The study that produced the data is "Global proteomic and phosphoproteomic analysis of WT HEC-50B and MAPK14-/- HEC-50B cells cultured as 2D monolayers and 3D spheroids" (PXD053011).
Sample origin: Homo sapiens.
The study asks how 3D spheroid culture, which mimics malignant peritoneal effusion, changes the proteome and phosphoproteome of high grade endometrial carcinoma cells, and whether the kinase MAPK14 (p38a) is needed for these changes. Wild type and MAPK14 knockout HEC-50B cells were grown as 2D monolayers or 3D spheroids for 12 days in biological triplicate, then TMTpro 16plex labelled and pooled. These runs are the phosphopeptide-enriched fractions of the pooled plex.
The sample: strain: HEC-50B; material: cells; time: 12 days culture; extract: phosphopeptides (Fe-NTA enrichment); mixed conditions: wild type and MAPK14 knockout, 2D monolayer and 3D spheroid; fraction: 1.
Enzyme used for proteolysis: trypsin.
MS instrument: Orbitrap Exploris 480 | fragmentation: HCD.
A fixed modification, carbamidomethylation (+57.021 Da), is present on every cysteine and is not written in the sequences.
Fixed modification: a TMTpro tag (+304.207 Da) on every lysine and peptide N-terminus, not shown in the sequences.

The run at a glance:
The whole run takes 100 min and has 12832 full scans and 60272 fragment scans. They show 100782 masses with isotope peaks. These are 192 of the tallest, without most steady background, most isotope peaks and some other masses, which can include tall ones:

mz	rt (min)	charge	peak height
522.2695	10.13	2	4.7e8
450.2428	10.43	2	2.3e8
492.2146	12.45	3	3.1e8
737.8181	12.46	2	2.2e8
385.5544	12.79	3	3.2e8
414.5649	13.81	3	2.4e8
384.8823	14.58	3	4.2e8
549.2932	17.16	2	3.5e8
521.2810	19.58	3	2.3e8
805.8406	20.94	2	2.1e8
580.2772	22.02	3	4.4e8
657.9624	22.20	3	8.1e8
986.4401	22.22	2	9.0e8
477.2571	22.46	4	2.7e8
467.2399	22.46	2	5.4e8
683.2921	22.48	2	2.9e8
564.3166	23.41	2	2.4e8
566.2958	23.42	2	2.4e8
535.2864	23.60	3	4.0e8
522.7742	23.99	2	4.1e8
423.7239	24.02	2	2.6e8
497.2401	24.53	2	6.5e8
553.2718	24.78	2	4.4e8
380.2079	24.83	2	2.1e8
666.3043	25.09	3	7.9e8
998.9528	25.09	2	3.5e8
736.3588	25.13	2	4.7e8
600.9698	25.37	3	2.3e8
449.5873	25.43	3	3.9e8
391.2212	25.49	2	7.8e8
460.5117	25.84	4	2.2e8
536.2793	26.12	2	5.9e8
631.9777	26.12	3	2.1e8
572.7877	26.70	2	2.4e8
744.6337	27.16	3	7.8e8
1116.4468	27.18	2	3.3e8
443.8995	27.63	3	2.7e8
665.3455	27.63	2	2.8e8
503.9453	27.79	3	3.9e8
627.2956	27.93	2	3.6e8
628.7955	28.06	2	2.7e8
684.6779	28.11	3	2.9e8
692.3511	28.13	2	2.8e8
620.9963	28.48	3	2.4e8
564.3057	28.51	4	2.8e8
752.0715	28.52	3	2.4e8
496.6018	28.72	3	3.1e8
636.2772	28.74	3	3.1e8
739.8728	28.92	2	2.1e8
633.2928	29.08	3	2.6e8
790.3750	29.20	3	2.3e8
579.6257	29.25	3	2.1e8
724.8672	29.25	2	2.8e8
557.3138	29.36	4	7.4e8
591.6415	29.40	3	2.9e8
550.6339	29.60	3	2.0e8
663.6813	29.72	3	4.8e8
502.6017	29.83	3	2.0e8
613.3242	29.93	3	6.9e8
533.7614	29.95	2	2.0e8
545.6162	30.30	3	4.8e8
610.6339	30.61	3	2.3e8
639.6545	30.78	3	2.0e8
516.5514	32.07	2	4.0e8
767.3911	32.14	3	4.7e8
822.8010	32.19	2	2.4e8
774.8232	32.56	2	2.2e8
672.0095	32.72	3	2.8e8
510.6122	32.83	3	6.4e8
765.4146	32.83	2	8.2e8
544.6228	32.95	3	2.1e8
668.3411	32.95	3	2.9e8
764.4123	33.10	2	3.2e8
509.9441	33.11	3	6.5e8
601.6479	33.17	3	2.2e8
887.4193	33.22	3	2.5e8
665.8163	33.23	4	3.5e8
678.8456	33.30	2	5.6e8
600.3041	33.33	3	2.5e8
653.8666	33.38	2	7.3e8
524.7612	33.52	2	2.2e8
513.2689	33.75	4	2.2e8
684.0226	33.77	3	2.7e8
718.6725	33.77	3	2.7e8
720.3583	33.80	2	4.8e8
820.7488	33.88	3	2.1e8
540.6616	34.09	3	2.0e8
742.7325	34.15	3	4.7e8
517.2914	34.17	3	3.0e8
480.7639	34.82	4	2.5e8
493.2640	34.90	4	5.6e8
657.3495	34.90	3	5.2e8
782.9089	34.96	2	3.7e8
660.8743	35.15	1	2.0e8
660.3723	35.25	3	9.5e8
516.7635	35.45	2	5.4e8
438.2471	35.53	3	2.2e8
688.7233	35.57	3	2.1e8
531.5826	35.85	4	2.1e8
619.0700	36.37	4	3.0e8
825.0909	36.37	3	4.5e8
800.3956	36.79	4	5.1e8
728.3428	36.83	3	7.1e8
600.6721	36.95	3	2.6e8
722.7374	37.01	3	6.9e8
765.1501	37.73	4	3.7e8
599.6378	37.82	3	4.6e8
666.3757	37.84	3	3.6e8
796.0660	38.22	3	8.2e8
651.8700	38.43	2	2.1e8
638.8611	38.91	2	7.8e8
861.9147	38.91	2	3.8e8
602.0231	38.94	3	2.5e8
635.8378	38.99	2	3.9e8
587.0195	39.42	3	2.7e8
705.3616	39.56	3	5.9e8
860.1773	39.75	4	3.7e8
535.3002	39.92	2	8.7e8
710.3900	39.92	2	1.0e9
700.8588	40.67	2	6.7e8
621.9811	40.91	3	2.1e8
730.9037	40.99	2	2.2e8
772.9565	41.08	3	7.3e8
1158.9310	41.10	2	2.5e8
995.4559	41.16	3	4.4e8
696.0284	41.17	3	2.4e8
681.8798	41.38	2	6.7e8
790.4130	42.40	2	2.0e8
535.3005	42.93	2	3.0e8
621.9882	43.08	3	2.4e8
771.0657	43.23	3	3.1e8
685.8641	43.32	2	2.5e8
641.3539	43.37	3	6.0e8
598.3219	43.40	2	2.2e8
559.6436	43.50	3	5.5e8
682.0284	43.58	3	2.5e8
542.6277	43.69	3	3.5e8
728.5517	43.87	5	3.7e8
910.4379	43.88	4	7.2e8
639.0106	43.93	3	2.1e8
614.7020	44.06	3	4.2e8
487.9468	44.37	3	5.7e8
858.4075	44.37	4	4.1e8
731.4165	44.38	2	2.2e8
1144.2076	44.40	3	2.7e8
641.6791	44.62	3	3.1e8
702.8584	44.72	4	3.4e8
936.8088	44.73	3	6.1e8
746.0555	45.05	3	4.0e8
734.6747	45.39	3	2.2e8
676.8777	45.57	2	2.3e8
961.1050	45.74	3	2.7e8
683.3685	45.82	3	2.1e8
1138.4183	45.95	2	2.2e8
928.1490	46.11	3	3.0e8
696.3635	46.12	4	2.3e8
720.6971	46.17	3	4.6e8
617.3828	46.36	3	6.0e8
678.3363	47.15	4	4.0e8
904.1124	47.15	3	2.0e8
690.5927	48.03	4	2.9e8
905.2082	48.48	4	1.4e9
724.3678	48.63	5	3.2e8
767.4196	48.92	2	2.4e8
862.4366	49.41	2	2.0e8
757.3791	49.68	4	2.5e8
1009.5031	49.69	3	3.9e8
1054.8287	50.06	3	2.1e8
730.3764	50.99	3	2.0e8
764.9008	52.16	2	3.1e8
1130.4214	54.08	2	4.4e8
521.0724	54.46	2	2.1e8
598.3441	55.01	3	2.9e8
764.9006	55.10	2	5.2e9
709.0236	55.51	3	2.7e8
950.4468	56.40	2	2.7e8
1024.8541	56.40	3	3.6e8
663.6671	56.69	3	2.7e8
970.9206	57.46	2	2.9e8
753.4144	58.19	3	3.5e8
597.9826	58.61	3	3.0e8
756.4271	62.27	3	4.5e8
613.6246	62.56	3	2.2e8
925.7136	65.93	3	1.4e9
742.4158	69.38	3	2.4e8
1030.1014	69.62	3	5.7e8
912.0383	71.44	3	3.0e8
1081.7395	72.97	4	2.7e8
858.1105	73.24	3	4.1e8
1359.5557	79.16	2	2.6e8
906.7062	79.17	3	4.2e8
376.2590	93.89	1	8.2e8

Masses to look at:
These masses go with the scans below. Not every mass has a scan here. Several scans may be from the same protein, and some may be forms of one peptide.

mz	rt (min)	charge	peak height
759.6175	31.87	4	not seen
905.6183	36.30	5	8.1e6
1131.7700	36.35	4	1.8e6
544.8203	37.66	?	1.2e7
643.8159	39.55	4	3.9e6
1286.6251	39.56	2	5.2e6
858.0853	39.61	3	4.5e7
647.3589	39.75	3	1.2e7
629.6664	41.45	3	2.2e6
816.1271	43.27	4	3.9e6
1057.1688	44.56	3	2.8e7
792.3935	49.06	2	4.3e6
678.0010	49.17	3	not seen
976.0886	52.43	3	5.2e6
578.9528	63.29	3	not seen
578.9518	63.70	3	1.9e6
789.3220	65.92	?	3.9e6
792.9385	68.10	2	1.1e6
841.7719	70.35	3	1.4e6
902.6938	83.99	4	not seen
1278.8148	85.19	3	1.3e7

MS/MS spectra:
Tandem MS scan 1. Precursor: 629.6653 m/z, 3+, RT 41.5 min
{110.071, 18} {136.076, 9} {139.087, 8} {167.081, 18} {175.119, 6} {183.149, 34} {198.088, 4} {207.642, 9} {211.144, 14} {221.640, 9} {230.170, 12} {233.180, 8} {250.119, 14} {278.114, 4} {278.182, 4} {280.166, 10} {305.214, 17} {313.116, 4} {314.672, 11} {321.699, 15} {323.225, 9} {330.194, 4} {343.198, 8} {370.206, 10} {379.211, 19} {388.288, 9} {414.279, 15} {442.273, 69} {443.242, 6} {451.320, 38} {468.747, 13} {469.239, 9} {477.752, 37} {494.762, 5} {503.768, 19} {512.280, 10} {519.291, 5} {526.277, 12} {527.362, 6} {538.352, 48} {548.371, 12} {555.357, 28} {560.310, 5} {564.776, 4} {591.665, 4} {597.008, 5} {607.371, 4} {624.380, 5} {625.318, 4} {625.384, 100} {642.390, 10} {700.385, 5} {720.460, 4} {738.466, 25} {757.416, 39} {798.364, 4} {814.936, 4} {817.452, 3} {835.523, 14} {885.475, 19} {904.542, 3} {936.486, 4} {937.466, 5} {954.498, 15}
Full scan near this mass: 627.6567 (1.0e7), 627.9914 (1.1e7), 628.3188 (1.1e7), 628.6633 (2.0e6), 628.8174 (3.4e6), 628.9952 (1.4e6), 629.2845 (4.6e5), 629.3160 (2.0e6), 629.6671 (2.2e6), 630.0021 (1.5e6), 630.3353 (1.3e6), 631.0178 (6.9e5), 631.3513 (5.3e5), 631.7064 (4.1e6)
Interpreted peaks:
ion	m/z
Imm-H	110.071
int. PL-CO	183.149
int. PL	211.144
b1++	221.640
b2++	278.182
cleaved tag	305.214
b3++	321.699
b4-H2O++	370.206
b4++	379.211
a1	414.279
b1	442.273
b5++	443.242
y1	451.320
b6-H3PO4++	477.752
b7-H3PO4++	526.277
a2	527.362
y2	538.352
b2	555.357
prec-H3PO4+++	597.008
y3-H2O	607.371
b3-H2O	624.380
y3	625.384
b3	642.390
y4-H2O	720.460
y4	738.466
b4	757.416
y5	835.523
b5	885.475
y6-H3PO4	904.542
b6-H3PO4	954.498
Call: HISDQS(+79.97)PLSSK
Estimated probability: 0.99

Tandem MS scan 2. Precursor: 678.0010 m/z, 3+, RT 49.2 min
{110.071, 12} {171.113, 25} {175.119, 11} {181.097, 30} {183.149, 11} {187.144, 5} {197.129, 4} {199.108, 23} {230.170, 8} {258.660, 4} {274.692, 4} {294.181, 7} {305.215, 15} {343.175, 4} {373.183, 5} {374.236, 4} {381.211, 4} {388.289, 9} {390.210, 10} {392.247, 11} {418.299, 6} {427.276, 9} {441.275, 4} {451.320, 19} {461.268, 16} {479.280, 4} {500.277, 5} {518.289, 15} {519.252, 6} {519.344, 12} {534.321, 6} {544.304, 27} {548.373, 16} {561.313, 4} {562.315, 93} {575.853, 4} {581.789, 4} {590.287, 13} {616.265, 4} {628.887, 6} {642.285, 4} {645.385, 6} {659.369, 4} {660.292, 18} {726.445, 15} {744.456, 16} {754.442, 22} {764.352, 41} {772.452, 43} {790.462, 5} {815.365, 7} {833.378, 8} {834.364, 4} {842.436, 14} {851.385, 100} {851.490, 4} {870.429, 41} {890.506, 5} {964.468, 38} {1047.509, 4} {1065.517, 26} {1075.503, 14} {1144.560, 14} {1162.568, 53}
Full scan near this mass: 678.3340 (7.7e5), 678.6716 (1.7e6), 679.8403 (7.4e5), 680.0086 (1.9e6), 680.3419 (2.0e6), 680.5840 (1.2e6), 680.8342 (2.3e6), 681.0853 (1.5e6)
Interpreted peaks:
ion	m/z
int. PT-CO	171.113
y1	175.119
int. PT-H2O	181.097
int. PT	199.108
cleaved tag	305.215
y3-NH3	373.183
y3	390.210
b1	392.247
b2-H2O	461.268
b2	479.280
y4	519.252
b3-H3PO4	562.315
y11++	581.789
y5	590.287
b3-H2O	642.285
b4-H3PO4	659.369
b3	660.292
y7	764.352
b5-H3PO4	772.452
y8-H2O	833.378
y8-NH3	834.364
a5	842.436
y8	851.385
b5	870.429
y9	964.468
y10-H2O	1047.509
y10	1065.517
y11-H2O	1144.560
y11	1162.568
Call: SST(+79.97)PLPTISSSAENTR
Estimated probability: 0.90
Not ruled out: SS(+79.97)TPLPTISSSAENTR (0.05)
Positional isomers that this scan does not fully resolve.

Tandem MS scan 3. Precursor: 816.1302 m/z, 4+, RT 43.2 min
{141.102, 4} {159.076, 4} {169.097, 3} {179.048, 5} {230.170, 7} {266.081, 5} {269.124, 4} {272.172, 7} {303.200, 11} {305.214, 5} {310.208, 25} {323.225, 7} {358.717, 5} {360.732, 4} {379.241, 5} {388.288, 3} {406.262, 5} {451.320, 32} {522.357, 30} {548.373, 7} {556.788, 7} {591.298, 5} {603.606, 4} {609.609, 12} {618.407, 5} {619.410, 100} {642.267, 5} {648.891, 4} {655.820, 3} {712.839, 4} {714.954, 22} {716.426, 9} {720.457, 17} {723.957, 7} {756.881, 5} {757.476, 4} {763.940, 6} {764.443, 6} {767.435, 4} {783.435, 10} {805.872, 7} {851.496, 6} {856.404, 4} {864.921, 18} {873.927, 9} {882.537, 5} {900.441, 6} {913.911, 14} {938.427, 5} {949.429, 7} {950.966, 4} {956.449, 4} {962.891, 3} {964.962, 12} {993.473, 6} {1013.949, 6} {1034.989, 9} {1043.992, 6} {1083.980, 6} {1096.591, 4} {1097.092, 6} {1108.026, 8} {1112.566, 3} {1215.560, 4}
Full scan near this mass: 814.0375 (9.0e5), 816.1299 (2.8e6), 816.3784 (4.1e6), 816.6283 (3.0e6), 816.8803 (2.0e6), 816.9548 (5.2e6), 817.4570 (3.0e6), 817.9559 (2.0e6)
Interpreted peaks:
ion	m/z
int. PA-CO	141.102
int. GT	159.076
int. PA	169.097
cleaved tag	305.214
y3++	310.208
y4++	360.732
b4-H3PO4++	379.241
y1	451.320
y2	522.357
b6++	556.788
b7-H3PO4++	591.298
y3	619.410
b13+++	642.267
b8-H3PO4++	655.820
b9-H3PO4++	712.839
y4	720.457
b4-H3PO4	757.476
b11-H3PO4++	805.872
y5	851.496
b12-H3PO4++	856.404
b13-H3PO4++	913.911
b14-H3PO4++	949.429
b13++	962.891
b15-H3PO4++	1013.949
b6	1112.566
Call: RRAS(+79.97)WAS(+79.97)ENGETDAEGTQMTPAK
Estimated probability: 0.99

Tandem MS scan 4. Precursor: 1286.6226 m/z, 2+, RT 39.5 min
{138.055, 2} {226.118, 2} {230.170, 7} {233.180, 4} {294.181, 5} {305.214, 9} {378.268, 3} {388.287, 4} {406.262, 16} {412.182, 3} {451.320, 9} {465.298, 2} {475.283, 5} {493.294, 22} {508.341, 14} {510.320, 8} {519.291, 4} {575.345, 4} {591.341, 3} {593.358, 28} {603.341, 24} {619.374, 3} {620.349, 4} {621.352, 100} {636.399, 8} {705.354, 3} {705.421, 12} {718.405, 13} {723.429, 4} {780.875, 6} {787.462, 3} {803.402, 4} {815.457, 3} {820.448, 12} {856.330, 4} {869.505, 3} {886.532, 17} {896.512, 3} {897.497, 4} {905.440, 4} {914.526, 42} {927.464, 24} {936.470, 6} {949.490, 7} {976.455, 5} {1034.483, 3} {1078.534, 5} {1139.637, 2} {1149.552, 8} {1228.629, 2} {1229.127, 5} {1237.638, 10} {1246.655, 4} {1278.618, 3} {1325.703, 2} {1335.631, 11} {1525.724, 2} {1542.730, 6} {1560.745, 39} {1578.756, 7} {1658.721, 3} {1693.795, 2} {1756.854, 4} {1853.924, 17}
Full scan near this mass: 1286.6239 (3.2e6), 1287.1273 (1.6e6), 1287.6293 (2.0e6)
Interpreted peaks:
ion	m/z
int. QP	226.118
int. PPV	294.181
cleaved tag	305.214
a1	378.268
b1	406.262
int. PQGE	412.182
y1	451.320
a2	465.298
b2-H2O	475.283
b2	493.294
y2	508.341
int. PPVPQ	519.291
a3	593.358
b3-H2O	603.341
y3-NH3	619.374
b3	621.352
y3	636.399
y4-H3PO4	705.421
b4	718.405
y12-H3PO4++	780.875
a5	787.462
y4	803.402
b5	815.457
y5-H3PO4	820.448
a6	886.532
b6-H2O	896.512
b6-NH3	897.497
b6	914.526
y15-H3PO4++	927.464
y6-H3PO4	949.490
y15++	976.455
y7-H3PO4	1078.534
b8	1139.637
prec-H3PO4++	1237.638
y9-H3PO4	1278.618
b10	1325.703
y10-H3PO4	1335.631
y12-H3PO4	1560.745
y12	1658.721
y14-H3PO4	1756.854
y15-H3PO4	1853.924
Call: TSQPPVPQGEAEEDS(+79.97)QGK
Estimated probability: 0.99

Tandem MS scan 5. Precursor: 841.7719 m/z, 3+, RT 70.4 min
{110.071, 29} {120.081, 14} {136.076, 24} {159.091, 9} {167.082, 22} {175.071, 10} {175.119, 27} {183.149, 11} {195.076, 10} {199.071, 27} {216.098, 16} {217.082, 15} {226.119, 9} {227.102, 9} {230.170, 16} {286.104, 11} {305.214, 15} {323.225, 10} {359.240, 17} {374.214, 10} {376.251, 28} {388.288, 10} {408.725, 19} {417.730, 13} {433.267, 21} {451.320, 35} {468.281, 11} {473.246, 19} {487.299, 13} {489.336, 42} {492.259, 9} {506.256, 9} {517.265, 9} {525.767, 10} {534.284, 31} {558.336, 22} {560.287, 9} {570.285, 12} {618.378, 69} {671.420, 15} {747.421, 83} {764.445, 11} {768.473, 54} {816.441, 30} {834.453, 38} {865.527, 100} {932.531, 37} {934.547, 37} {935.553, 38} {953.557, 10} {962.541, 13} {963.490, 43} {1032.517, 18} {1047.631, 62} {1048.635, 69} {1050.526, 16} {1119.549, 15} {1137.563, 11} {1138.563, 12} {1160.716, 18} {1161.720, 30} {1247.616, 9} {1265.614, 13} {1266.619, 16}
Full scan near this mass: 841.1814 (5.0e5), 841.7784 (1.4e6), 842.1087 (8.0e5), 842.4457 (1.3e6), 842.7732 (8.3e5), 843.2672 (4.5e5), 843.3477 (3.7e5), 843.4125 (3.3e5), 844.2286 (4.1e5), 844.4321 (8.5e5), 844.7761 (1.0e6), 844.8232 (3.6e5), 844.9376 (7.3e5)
Interpreted peaks:
ion	m/z
int. SS	175.071
y1	175.119
int. ES-H2O	199.071
int. SQ	216.098
int. ES	217.082
cleaved tag	305.214
y3	359.240
b1	376.251
y8++	433.267
y4	487.299
b2	489.336
y5	558.336
b3	618.378
y6	671.420
b4	747.421
y7	768.473
b5-H2O	816.441
b5	834.453
y8	865.527
y9-H3PO4	934.547
y9-H3PO4 isotope	935.553
b6	963.490
y9	1032.517
y10-H3PO4	1047.631
y10-H3PO4 isotope	1048.635
b7	1050.526
b8-H2O	1119.549
b8	1137.563
b8 isotope	1138.563
y11-H3PO4	1160.716
b9-H2O	1247.616
b9	1265.614
b9 isotope	1266.619
Call: ALEESESSQLIS(+79.97)PPLAQAIR
Estimated probability: 0.99

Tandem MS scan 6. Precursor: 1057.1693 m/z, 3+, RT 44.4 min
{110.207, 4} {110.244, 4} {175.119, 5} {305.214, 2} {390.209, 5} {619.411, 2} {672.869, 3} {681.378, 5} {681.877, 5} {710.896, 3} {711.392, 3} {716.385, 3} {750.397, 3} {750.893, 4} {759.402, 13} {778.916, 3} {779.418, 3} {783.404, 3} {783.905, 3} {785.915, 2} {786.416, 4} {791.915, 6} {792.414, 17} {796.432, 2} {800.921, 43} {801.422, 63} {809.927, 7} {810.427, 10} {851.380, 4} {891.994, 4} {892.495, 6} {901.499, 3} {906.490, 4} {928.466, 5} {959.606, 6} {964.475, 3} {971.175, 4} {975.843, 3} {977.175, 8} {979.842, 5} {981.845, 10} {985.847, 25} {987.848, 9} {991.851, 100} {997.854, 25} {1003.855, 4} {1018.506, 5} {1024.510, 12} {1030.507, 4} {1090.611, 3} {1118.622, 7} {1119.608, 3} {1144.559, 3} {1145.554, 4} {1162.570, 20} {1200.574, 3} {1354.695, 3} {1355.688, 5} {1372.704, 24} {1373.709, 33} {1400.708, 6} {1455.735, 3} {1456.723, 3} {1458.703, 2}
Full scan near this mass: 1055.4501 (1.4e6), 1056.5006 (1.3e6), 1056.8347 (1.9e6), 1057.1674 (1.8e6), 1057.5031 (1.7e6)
Interpreted peaks:
ion	m/z
y1	175.119
cleaved tag	305.214
y3	390.209
b9-NH3++	672.869
b9++	681.378
b9++ isotope	681.877
b10-NH3++	716.385
b11-H3PO4++	759.402
y8	851.380
y9	964.475
a7	1090.611
b7	1118.622
y11-H2O	1144.559
y11-NH3	1145.554
y11	1162.570
y13-H2O	1354.695
y13-NH3	1355.688
y13	1372.704
y13 isotope	1373.709
y14-H3PO4	1455.735
Call: LREQGTESRSS(+79.97)T(+79.97)PLPTISSSAENTR isolated at M+1
Estimated probability: 0.70
Not ruled out: LREQGTESRS(+79.97)ST(+79.97)PLPTISSSAENTR isolated at M+1 (0.15)
Positional isomers that this scan does not fully resolve.

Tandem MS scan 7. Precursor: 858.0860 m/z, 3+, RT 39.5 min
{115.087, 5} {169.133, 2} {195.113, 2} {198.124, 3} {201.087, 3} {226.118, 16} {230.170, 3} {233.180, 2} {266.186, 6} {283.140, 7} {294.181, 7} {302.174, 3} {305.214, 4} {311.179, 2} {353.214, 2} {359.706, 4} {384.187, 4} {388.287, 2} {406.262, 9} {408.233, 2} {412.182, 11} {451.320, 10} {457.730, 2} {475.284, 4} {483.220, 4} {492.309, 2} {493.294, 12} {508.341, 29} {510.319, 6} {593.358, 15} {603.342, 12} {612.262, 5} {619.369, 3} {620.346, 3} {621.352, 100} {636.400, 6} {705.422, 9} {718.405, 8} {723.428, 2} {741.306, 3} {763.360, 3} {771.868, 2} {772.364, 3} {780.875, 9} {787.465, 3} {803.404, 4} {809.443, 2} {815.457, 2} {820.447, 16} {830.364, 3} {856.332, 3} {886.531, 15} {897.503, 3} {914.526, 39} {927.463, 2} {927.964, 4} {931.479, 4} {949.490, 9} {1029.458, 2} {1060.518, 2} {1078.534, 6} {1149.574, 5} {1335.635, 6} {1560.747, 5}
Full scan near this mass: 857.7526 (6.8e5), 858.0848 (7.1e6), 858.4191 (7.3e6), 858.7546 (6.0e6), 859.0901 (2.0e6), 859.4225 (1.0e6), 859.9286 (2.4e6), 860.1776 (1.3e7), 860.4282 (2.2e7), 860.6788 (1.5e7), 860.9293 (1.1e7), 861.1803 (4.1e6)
The same neutral mass as scan 4, at another charge and at about the same time. Recurring here: scan 4's b3, b4, b5, b6, y1, y2, y3 and y4.
Interpreted peaks:
ion	m/z
int. PP	195.113
int. QP-CO	198.124
int. EA	201.087
int. QP	226.118
int. PQG	283.140
int. PPV	294.181
cleaved tag	305.214
y4-H3PO4++	353.214
b1	406.262
int. PQGE	412.182
y1	451.320
b2-H2O	475.284
int. PQGEA	483.220
b2	493.294
y2	508.341
a3	593.358
b3-H2O	603.342
int. PQGEAE	612.262
y3-NH3	619.369
b3	621.352
y3	636.400
y4-H3PO4	705.422
b4	718.405
y12-H3PO4++	780.875
a5	787.465
y4	803.404
b5	815.457
y5-H3PO4	820.447
a6	886.531
b6-NH3	897.503
b6	914.526
y15-H3PO4++	927.463
y15-H3PO4++ isotope	927.964
y6-H3PO4	949.490
y6-H2O	1029.458
y7-H3PO4	1078.534
y8-H3PO4	1149.574
y10-H3PO4	1335.635
y12-H3PO4	1560.747
Call: TSQPPVPQGEAEEDS(+79.97)QGK
Estimated probability: 0.99

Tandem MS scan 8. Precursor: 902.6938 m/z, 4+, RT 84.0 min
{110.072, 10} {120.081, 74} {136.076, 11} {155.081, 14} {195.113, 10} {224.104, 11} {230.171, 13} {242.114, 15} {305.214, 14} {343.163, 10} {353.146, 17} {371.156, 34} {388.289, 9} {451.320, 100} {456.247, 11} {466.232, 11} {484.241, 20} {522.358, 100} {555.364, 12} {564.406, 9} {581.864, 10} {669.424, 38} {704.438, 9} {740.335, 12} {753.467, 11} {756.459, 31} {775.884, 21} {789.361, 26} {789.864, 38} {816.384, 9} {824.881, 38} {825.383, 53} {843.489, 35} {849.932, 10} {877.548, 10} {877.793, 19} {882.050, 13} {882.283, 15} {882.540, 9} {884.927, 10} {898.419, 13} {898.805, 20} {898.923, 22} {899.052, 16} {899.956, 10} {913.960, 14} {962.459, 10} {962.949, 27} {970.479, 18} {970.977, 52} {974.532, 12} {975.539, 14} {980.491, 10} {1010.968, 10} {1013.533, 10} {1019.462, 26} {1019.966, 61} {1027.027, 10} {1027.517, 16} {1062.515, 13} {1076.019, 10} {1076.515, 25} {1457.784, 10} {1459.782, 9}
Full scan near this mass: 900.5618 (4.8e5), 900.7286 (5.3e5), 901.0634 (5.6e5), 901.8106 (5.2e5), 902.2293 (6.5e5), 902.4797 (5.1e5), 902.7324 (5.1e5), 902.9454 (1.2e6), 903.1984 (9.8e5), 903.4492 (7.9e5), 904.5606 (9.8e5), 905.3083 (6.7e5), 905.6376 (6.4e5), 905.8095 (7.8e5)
Interpreted peaks:
ion	m/z
Imm-F	120.081
int. PG	155.081
int. PGS-H2O	224.104
int. PGS	242.114
cleaved tag	305.214
int. PGSE	371.156
y1	451.320
int. PGSEL	484.241
y2	522.358
y3	669.424
y4	756.459
b12-H3PO4++	775.884
b11++	789.361
b11++ isotope	789.864
b12++	824.881
b12++ isotope	825.383
y5	843.489
b13++	898.419
b13++ isotope	898.923
b14++	962.459
b15-H3PO4++	970.479
y6	974.532
y6 isotope	975.539
b15-NH3++	1010.968
b15++	1019.462
b15++ isotope	1019.966
b16-H3PO4++	1027.027
b16++	1076.019
b16++ isotope	1076.515
y11	1457.784
Call: SVEERDSGS(+79.97)FVAFQNIPGSELMSSFAK
Estimated probability: 0.45
Not ruled out: S(+79.97)VEERDSGSFVAFQNIPGSELMSSFAK (0.25); SVEERDS(+79.97)GSFVAFQNIPGSELMSSFAK (0.20)
Positional isomers that this scan does not fully resolve.

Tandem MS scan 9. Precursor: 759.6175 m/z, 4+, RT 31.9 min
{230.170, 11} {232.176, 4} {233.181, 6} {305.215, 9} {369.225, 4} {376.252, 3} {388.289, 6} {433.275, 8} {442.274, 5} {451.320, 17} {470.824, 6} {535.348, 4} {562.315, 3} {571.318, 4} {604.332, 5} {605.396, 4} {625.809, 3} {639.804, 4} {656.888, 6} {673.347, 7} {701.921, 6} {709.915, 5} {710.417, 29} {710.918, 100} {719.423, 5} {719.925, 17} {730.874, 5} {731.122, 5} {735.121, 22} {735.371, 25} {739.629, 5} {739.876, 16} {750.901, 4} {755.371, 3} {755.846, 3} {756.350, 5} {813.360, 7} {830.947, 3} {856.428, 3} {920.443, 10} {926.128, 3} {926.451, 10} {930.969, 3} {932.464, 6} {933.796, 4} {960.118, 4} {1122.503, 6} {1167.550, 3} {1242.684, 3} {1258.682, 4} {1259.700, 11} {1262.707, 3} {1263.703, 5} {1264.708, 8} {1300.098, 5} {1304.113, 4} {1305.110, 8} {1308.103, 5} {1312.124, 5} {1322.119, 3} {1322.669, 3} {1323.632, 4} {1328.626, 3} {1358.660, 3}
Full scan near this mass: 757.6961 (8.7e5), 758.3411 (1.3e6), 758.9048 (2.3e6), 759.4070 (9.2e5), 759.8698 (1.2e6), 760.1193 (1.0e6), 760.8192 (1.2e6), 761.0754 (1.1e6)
Interpreted peaks:
ion	m/z
cleaved tag	305.215
b1	433.275
y1	451.320
y3++	470.824
y4++	535.348
b3	604.332
b9++	639.804
y6++	656.888
prec-H3PO4++++	735.121
prec-H3PO4++++ isotope	735.371
prec-NH3++++	755.371
b11-H3PO4++	755.846
b11-H3PO4++ isotope	756.350
b12-H3PO4++	813.360
b6	920.443
b8	1122.503
Call: QNGSNDSDRYS(+79.97)DNEEGKK
Estimated probability: 0.95

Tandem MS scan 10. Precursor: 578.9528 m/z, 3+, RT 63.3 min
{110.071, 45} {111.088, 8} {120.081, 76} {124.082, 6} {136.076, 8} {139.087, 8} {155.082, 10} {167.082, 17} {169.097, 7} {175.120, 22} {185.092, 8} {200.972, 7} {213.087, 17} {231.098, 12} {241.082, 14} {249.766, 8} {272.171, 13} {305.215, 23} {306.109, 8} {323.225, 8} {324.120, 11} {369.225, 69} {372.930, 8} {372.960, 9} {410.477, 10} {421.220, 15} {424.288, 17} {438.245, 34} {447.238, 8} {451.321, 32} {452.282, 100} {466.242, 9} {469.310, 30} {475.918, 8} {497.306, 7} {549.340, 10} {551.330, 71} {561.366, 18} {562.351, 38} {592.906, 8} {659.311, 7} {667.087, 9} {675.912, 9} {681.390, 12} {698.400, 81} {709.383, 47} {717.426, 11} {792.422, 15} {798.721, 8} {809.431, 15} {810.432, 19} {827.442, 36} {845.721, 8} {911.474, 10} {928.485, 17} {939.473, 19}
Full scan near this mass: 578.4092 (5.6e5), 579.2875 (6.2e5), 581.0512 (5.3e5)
Interpreted peaks:
ion	m/z
Imm-F	120.081
y1	175.120
int. ET-H2O	213.087
int. ET	231.098
y2	272.171
cleaved tag	305.215
y3	369.225
a1	424.288
y4-H3PO4	438.245
b1	452.282
y5-H3PO4	551.330
a3	681.390
y6-H3PO4	698.400
b3	709.383
b4-H2O	792.422
b4	810.432
y7-H3PO4	827.442
a5	911.474
y8-H3PO4	928.485
b5	939.473
Call: FQETEFLS(+79.97)PPR
Estimated probability: 0.99

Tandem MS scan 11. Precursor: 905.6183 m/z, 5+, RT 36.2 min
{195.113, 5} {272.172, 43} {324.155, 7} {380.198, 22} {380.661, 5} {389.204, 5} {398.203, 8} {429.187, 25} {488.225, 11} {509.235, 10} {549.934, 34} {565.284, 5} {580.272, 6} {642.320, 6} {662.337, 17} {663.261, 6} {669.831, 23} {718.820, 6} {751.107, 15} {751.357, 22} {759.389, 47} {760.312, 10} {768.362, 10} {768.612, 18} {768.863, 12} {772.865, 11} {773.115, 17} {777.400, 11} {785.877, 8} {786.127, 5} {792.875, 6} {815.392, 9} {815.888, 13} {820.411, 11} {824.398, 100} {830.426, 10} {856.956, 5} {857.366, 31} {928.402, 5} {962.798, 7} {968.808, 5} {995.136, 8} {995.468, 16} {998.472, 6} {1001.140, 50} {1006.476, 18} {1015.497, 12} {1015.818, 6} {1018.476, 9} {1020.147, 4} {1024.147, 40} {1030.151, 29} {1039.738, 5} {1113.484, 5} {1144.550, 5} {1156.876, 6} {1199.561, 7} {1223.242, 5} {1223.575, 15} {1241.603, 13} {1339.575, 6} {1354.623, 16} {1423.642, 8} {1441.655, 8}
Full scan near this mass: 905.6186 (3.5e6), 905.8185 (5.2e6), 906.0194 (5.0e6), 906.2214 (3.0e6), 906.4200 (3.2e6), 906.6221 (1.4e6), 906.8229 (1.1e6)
Interpreted peaks:
ion	m/z
int. PP	195.113
y2	272.172
int. PPE	324.155
y7-H3PO4++	380.198
y6++	380.661
y7++	429.187
int. PPEGQ	509.235
b11+++	549.934
y5-H3PO4	565.284
int. PPEGQA	580.272
y6-H3PO4	662.337
y5	663.261
y13-H3PO4++	669.831
y13++	718.820
y7-H3PO4	759.389
y6	760.312
b11-H2O++	815.392
b11-NH3++	815.888
b4	820.411
b11++	824.398
y8-H3PO4	830.426
y7	857.366
y8	928.402
b23+++	962.798
b24+++	1001.140
b6	1006.476
y10-H3PO4	1015.497
b25+++	1030.151
y10	1113.484
y11-H3PO4	1144.550
b29+++	1156.876
b30+++	1199.561
b31+++	1223.242
b31+++ isotope	1223.575
y12-H3PO4	1241.603
y12	1339.575
Call: DREDADIQREDPQARPLEGSSSEDSPPEGQAPPSHS(+79.97)PR
Estimated probability: 0.85

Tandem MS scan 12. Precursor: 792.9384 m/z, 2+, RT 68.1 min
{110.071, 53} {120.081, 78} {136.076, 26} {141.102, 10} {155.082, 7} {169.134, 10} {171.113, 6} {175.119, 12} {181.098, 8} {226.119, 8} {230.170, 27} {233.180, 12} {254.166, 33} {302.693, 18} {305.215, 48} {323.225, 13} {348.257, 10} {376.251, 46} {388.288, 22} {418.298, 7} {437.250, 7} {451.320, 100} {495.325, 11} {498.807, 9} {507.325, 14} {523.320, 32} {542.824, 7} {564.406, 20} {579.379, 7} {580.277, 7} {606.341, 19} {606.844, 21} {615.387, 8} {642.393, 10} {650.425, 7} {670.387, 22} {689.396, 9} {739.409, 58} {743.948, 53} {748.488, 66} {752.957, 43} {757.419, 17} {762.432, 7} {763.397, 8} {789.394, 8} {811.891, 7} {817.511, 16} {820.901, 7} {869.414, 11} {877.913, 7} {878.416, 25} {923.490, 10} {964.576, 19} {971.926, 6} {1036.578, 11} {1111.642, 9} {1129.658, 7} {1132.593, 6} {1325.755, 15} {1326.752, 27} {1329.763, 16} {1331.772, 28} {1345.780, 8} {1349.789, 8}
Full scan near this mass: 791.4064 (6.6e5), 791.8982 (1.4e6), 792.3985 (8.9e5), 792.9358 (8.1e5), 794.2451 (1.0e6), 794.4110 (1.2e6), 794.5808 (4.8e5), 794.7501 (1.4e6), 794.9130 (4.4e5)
Interpreted peaks:
ion	m/z
Imm-F	120.081
cleaved tag	305.215
a1	348.257
b1	376.251
y1	451.320
a2	495.325
b2	523.320
y2	564.406
a3	642.393
b3	670.387
b4-H3PO4	739.409
prec-H3PO4++	743.948
y4	748.488
y5-H3PO4	817.511
b6-H3PO4	923.490
y6-H3PO4	964.576
b7-H3PO4	1036.578
y7-H3PO4	1111.642
Call: AFFS(+79.97)PSLK
Estimated probability: 0.95
Not ruled out: AFFSPS(+79.97)LK (0.05)
Positional isomers that this scan does not fully resolve.

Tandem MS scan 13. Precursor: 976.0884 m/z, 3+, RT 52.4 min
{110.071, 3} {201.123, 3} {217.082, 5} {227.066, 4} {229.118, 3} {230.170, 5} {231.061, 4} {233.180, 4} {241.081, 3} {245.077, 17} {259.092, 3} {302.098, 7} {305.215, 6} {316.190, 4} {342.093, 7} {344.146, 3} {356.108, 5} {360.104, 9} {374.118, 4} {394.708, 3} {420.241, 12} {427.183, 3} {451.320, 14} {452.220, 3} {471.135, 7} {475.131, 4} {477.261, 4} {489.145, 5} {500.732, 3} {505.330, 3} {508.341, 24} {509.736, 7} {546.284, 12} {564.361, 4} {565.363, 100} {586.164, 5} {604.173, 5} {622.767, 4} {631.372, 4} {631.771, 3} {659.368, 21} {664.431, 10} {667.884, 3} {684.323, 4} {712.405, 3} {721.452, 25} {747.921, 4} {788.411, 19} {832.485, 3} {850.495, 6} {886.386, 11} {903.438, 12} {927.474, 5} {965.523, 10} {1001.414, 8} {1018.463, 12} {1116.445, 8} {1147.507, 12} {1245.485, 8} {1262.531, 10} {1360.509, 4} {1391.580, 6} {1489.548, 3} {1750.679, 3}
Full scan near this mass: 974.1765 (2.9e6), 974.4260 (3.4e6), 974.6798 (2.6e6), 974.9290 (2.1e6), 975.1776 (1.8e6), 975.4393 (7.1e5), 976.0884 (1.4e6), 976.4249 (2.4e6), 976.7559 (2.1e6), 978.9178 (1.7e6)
Interpreted peaks:
ion	m/z
int. DL-CO	201.123
int. ED-CO	217.082
int. ED-H2O	227.066
int. DL	229.118
int. DD	231.061
int. EE-H2O	241.081
int. ED	245.077
int. EE	259.092
int. DEG	302.098
cleaved tag	305.215
int. EDD-H2O	342.093
int. DDL	344.146
int. EDE-H2O	356.108
int. EDD	360.104
int. EDE	374.118
b1	420.241
y1	451.320
int. DDED	475.131
b2	477.261
int. EDDE	489.145
y2	508.341
b3-H3PO4	546.284
y3	565.363
b4-H3PO4	659.368
y4	664.431
y5	721.452
b5-H3PO4	788.411
y6-H2O	832.485
y6	850.495
b5	886.386
b6-H3PO4	903.438
y7	965.523
b6	1001.414
b7-H3PO4	1018.463
b7	1116.445
b8-H3PO4	1147.507
b8	1245.485
b9-H3PO4	1262.531
b9	1360.509
b10-H3PO4	1391.580
b10	1489.548
b13-H3PO4	1750.679
Call: DGS(+79.97)LEDDEDEEDDLDEGVGGK
Estimated probability: 0.99

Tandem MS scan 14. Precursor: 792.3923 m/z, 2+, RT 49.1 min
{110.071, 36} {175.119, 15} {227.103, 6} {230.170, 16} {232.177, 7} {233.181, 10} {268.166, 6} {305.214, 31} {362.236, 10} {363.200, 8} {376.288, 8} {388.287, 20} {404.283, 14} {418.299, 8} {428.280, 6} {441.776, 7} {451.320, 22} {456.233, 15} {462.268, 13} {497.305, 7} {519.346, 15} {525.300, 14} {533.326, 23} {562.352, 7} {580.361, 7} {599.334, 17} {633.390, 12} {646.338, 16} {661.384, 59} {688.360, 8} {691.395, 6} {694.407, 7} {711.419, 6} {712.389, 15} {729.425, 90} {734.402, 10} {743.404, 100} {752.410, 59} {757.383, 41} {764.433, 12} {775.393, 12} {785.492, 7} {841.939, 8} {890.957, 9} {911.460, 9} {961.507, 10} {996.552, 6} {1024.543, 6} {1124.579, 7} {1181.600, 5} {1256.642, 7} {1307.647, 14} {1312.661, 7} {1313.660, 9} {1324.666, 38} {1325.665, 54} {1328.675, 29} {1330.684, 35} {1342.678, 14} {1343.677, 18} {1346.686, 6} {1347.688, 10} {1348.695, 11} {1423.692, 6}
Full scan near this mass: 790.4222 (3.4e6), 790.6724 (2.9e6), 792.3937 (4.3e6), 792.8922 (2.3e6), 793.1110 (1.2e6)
Interpreted peaks:
ion	m/z
y1	175.119
int. PGI	268.166
cleaved tag	305.214
b1	362.236
y3	363.200
y4	462.268
a2	497.305
b2	525.300
b3	688.360
y7-H2O	711.419
y7	729.425
prec-H3PO4++	743.404
b4-H3PO4	757.383
b6-H3PO4	911.460
y9-H3PO4	961.507
b7-H3PO4	1024.543
y10-H3PO4	1124.579
Call: GYYS(+79.97)PGIVSTR
Estimated probability: 0.99

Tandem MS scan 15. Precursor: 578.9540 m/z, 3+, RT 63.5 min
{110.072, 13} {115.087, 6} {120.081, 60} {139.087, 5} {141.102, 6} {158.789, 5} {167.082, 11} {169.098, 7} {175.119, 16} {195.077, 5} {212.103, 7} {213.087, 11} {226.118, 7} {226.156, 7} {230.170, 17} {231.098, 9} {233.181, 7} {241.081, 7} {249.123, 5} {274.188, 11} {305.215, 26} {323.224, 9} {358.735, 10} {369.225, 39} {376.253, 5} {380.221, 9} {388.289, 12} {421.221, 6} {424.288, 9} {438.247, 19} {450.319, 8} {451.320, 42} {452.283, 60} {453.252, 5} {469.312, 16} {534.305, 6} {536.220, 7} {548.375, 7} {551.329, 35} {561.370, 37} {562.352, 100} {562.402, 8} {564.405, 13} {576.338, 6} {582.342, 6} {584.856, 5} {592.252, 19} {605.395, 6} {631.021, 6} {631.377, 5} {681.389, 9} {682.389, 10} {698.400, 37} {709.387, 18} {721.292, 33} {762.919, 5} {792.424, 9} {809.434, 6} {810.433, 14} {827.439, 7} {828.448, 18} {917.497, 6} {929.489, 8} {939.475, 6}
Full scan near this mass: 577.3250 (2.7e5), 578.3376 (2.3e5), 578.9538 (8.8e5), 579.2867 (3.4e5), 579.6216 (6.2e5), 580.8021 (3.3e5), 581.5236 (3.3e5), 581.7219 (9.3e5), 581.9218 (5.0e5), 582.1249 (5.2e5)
Same precursor as scan 10 and at about the same time. The peaks in common include scan 10's b1, b3, b4, b5, y1 and y3.
Interpreted peaks:
ion	m/z
Imm-F	120.081
y1	175.119
cleaved tag	305.215
y3	369.225
a1	424.288
y4-H3PO4	438.247
b1	452.283
y4	536.220
y5-H3PO4	551.329
a3	681.389
y6-H3PO4	698.400
b3	709.387
b4-H2O	792.424
b4	810.433
y7-H3PO4	827.439
b5	939.475
Call: FQETEFLS(+79.97)PPR
Estimated probability: 0.99

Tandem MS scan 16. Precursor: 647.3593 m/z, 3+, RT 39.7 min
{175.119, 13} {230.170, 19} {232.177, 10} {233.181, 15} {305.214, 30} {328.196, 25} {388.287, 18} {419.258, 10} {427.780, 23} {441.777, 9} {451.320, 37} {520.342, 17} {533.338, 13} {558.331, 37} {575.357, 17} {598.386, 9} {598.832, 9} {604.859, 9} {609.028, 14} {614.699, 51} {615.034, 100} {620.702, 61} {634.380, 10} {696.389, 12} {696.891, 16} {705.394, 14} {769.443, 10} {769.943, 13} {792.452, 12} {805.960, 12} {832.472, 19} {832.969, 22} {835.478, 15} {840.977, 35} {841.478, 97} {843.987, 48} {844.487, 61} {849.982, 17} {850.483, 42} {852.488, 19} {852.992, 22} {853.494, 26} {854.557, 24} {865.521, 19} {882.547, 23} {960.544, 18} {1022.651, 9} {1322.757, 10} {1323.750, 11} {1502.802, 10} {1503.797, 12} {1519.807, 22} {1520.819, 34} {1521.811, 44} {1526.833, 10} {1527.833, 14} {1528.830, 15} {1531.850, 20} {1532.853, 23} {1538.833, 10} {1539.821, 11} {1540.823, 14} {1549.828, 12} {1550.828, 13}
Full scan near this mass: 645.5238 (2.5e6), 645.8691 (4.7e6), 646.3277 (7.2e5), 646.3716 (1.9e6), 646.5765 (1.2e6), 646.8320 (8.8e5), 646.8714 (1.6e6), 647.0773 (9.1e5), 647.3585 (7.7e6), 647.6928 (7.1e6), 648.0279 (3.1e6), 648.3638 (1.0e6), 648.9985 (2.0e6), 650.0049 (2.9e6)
Interpreted peaks:
ion	m/z
cleaved tag	305.214
b3-NH3++	328.196
b1	419.258
b5++	441.777
y1	451.320
y2-H3PO4	520.342
b2-NH3	558.331
b2	575.357
b9++	604.859
prec-H3PO4+++	614.699
prec-H3PO4+++ isotope	615.034
y3-H3PO4	634.380
b11-H3PO4++	696.389
b11-H3PO4++ isotope	696.891
y5-H3PO4	792.452
a5	854.557
b5-NH3	865.521
b5	882.547
y7-H3PO4	960.544
b10	1322.757
b10 isotope	1323.750
y11-H2O	1503.797
y11	1521.811
Call: NRPPLPAGTNS(+79.97)K
Estimated probability: 0.99

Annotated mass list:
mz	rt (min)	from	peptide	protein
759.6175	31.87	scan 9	QNGSNDSDRYS(+79.97)DNEEGKK	TMPO
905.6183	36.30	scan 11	DREDADIQREDPQARPLEGSSSEDSPPEGQAPPSHS(+79.97)PR	GTF3C1
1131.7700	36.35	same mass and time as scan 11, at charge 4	DREDADIQREDPQARPLEGSSSEDSPPEGQAPPSHS(+79.97)PR	GTF3C1
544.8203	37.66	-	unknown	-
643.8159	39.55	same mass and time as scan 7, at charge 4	TSQPPVPQGEAEEDS(+79.97)QGK	GTF3C1
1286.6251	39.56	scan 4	TSQPPVPQGEAEEDS(+79.97)QGK	GTF3C1
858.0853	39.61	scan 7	TSQPPVPQGEAEEDS(+79.97)QGK	GTF3C1
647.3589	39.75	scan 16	NRPPLPAGTNS(+79.97)K	TMPO
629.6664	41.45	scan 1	HISDQS(+79.97)PLSSK	TMPO
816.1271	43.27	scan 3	RRAS(+79.97)WAS(+79.97)ENGETDAEGTQMTPAK	GTF3C1
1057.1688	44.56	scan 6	LREQGTESRSS(+79.97)T(+79.97)PLPTISSSAENTR isolated at M+1 (site uncertain)	TMPO
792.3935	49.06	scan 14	GYYS(+79.97)PGIVSTR	GTF3C1
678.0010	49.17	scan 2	SST(+79.97)PLPTISSSAENTR (site uncertain)	TMPO
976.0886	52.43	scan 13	DGS(+79.97)LEDDEDEEDDLDEGVGGK	GTF3C1
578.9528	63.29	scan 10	FQETEFLS(+79.97)PPR	TMPO
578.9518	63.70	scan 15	FQETEFLS(+79.97)PPR	TMPO
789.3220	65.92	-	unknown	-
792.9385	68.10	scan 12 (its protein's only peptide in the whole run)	AFFS(+79.97)PSLK (site uncertain)	KIAA0930 (rests on one peptide)
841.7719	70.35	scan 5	ALEESESSQLIS(+79.97)PPLAQAIR	TMPO
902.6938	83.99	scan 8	SVEERDSGS(+79.97)FVAFQNIPGSELMSSFAK (site uncertain)	TMPO
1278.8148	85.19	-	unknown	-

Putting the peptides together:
- Scans 1, 2, 5, 6, 8, 9, 10, 15 and 16: 8 peptides of Lamina-associated polypeptide 2, isoform alpha (TMPO, P42166). These scans cover residues 49-60, 149-191, 346-356, 359-378, 417-427 and 436-462 of its 694 residues.
- Scans 3, 4, 7, 11, 13 and 14: 5 peptides of General transcription factor 3C polypeptide 1 (GTF3C1, Q12789). These scans cover residues 725-742, 1609-1629, 1650-1660, 1821-1858 and 1862-1884 of its 2109 residues.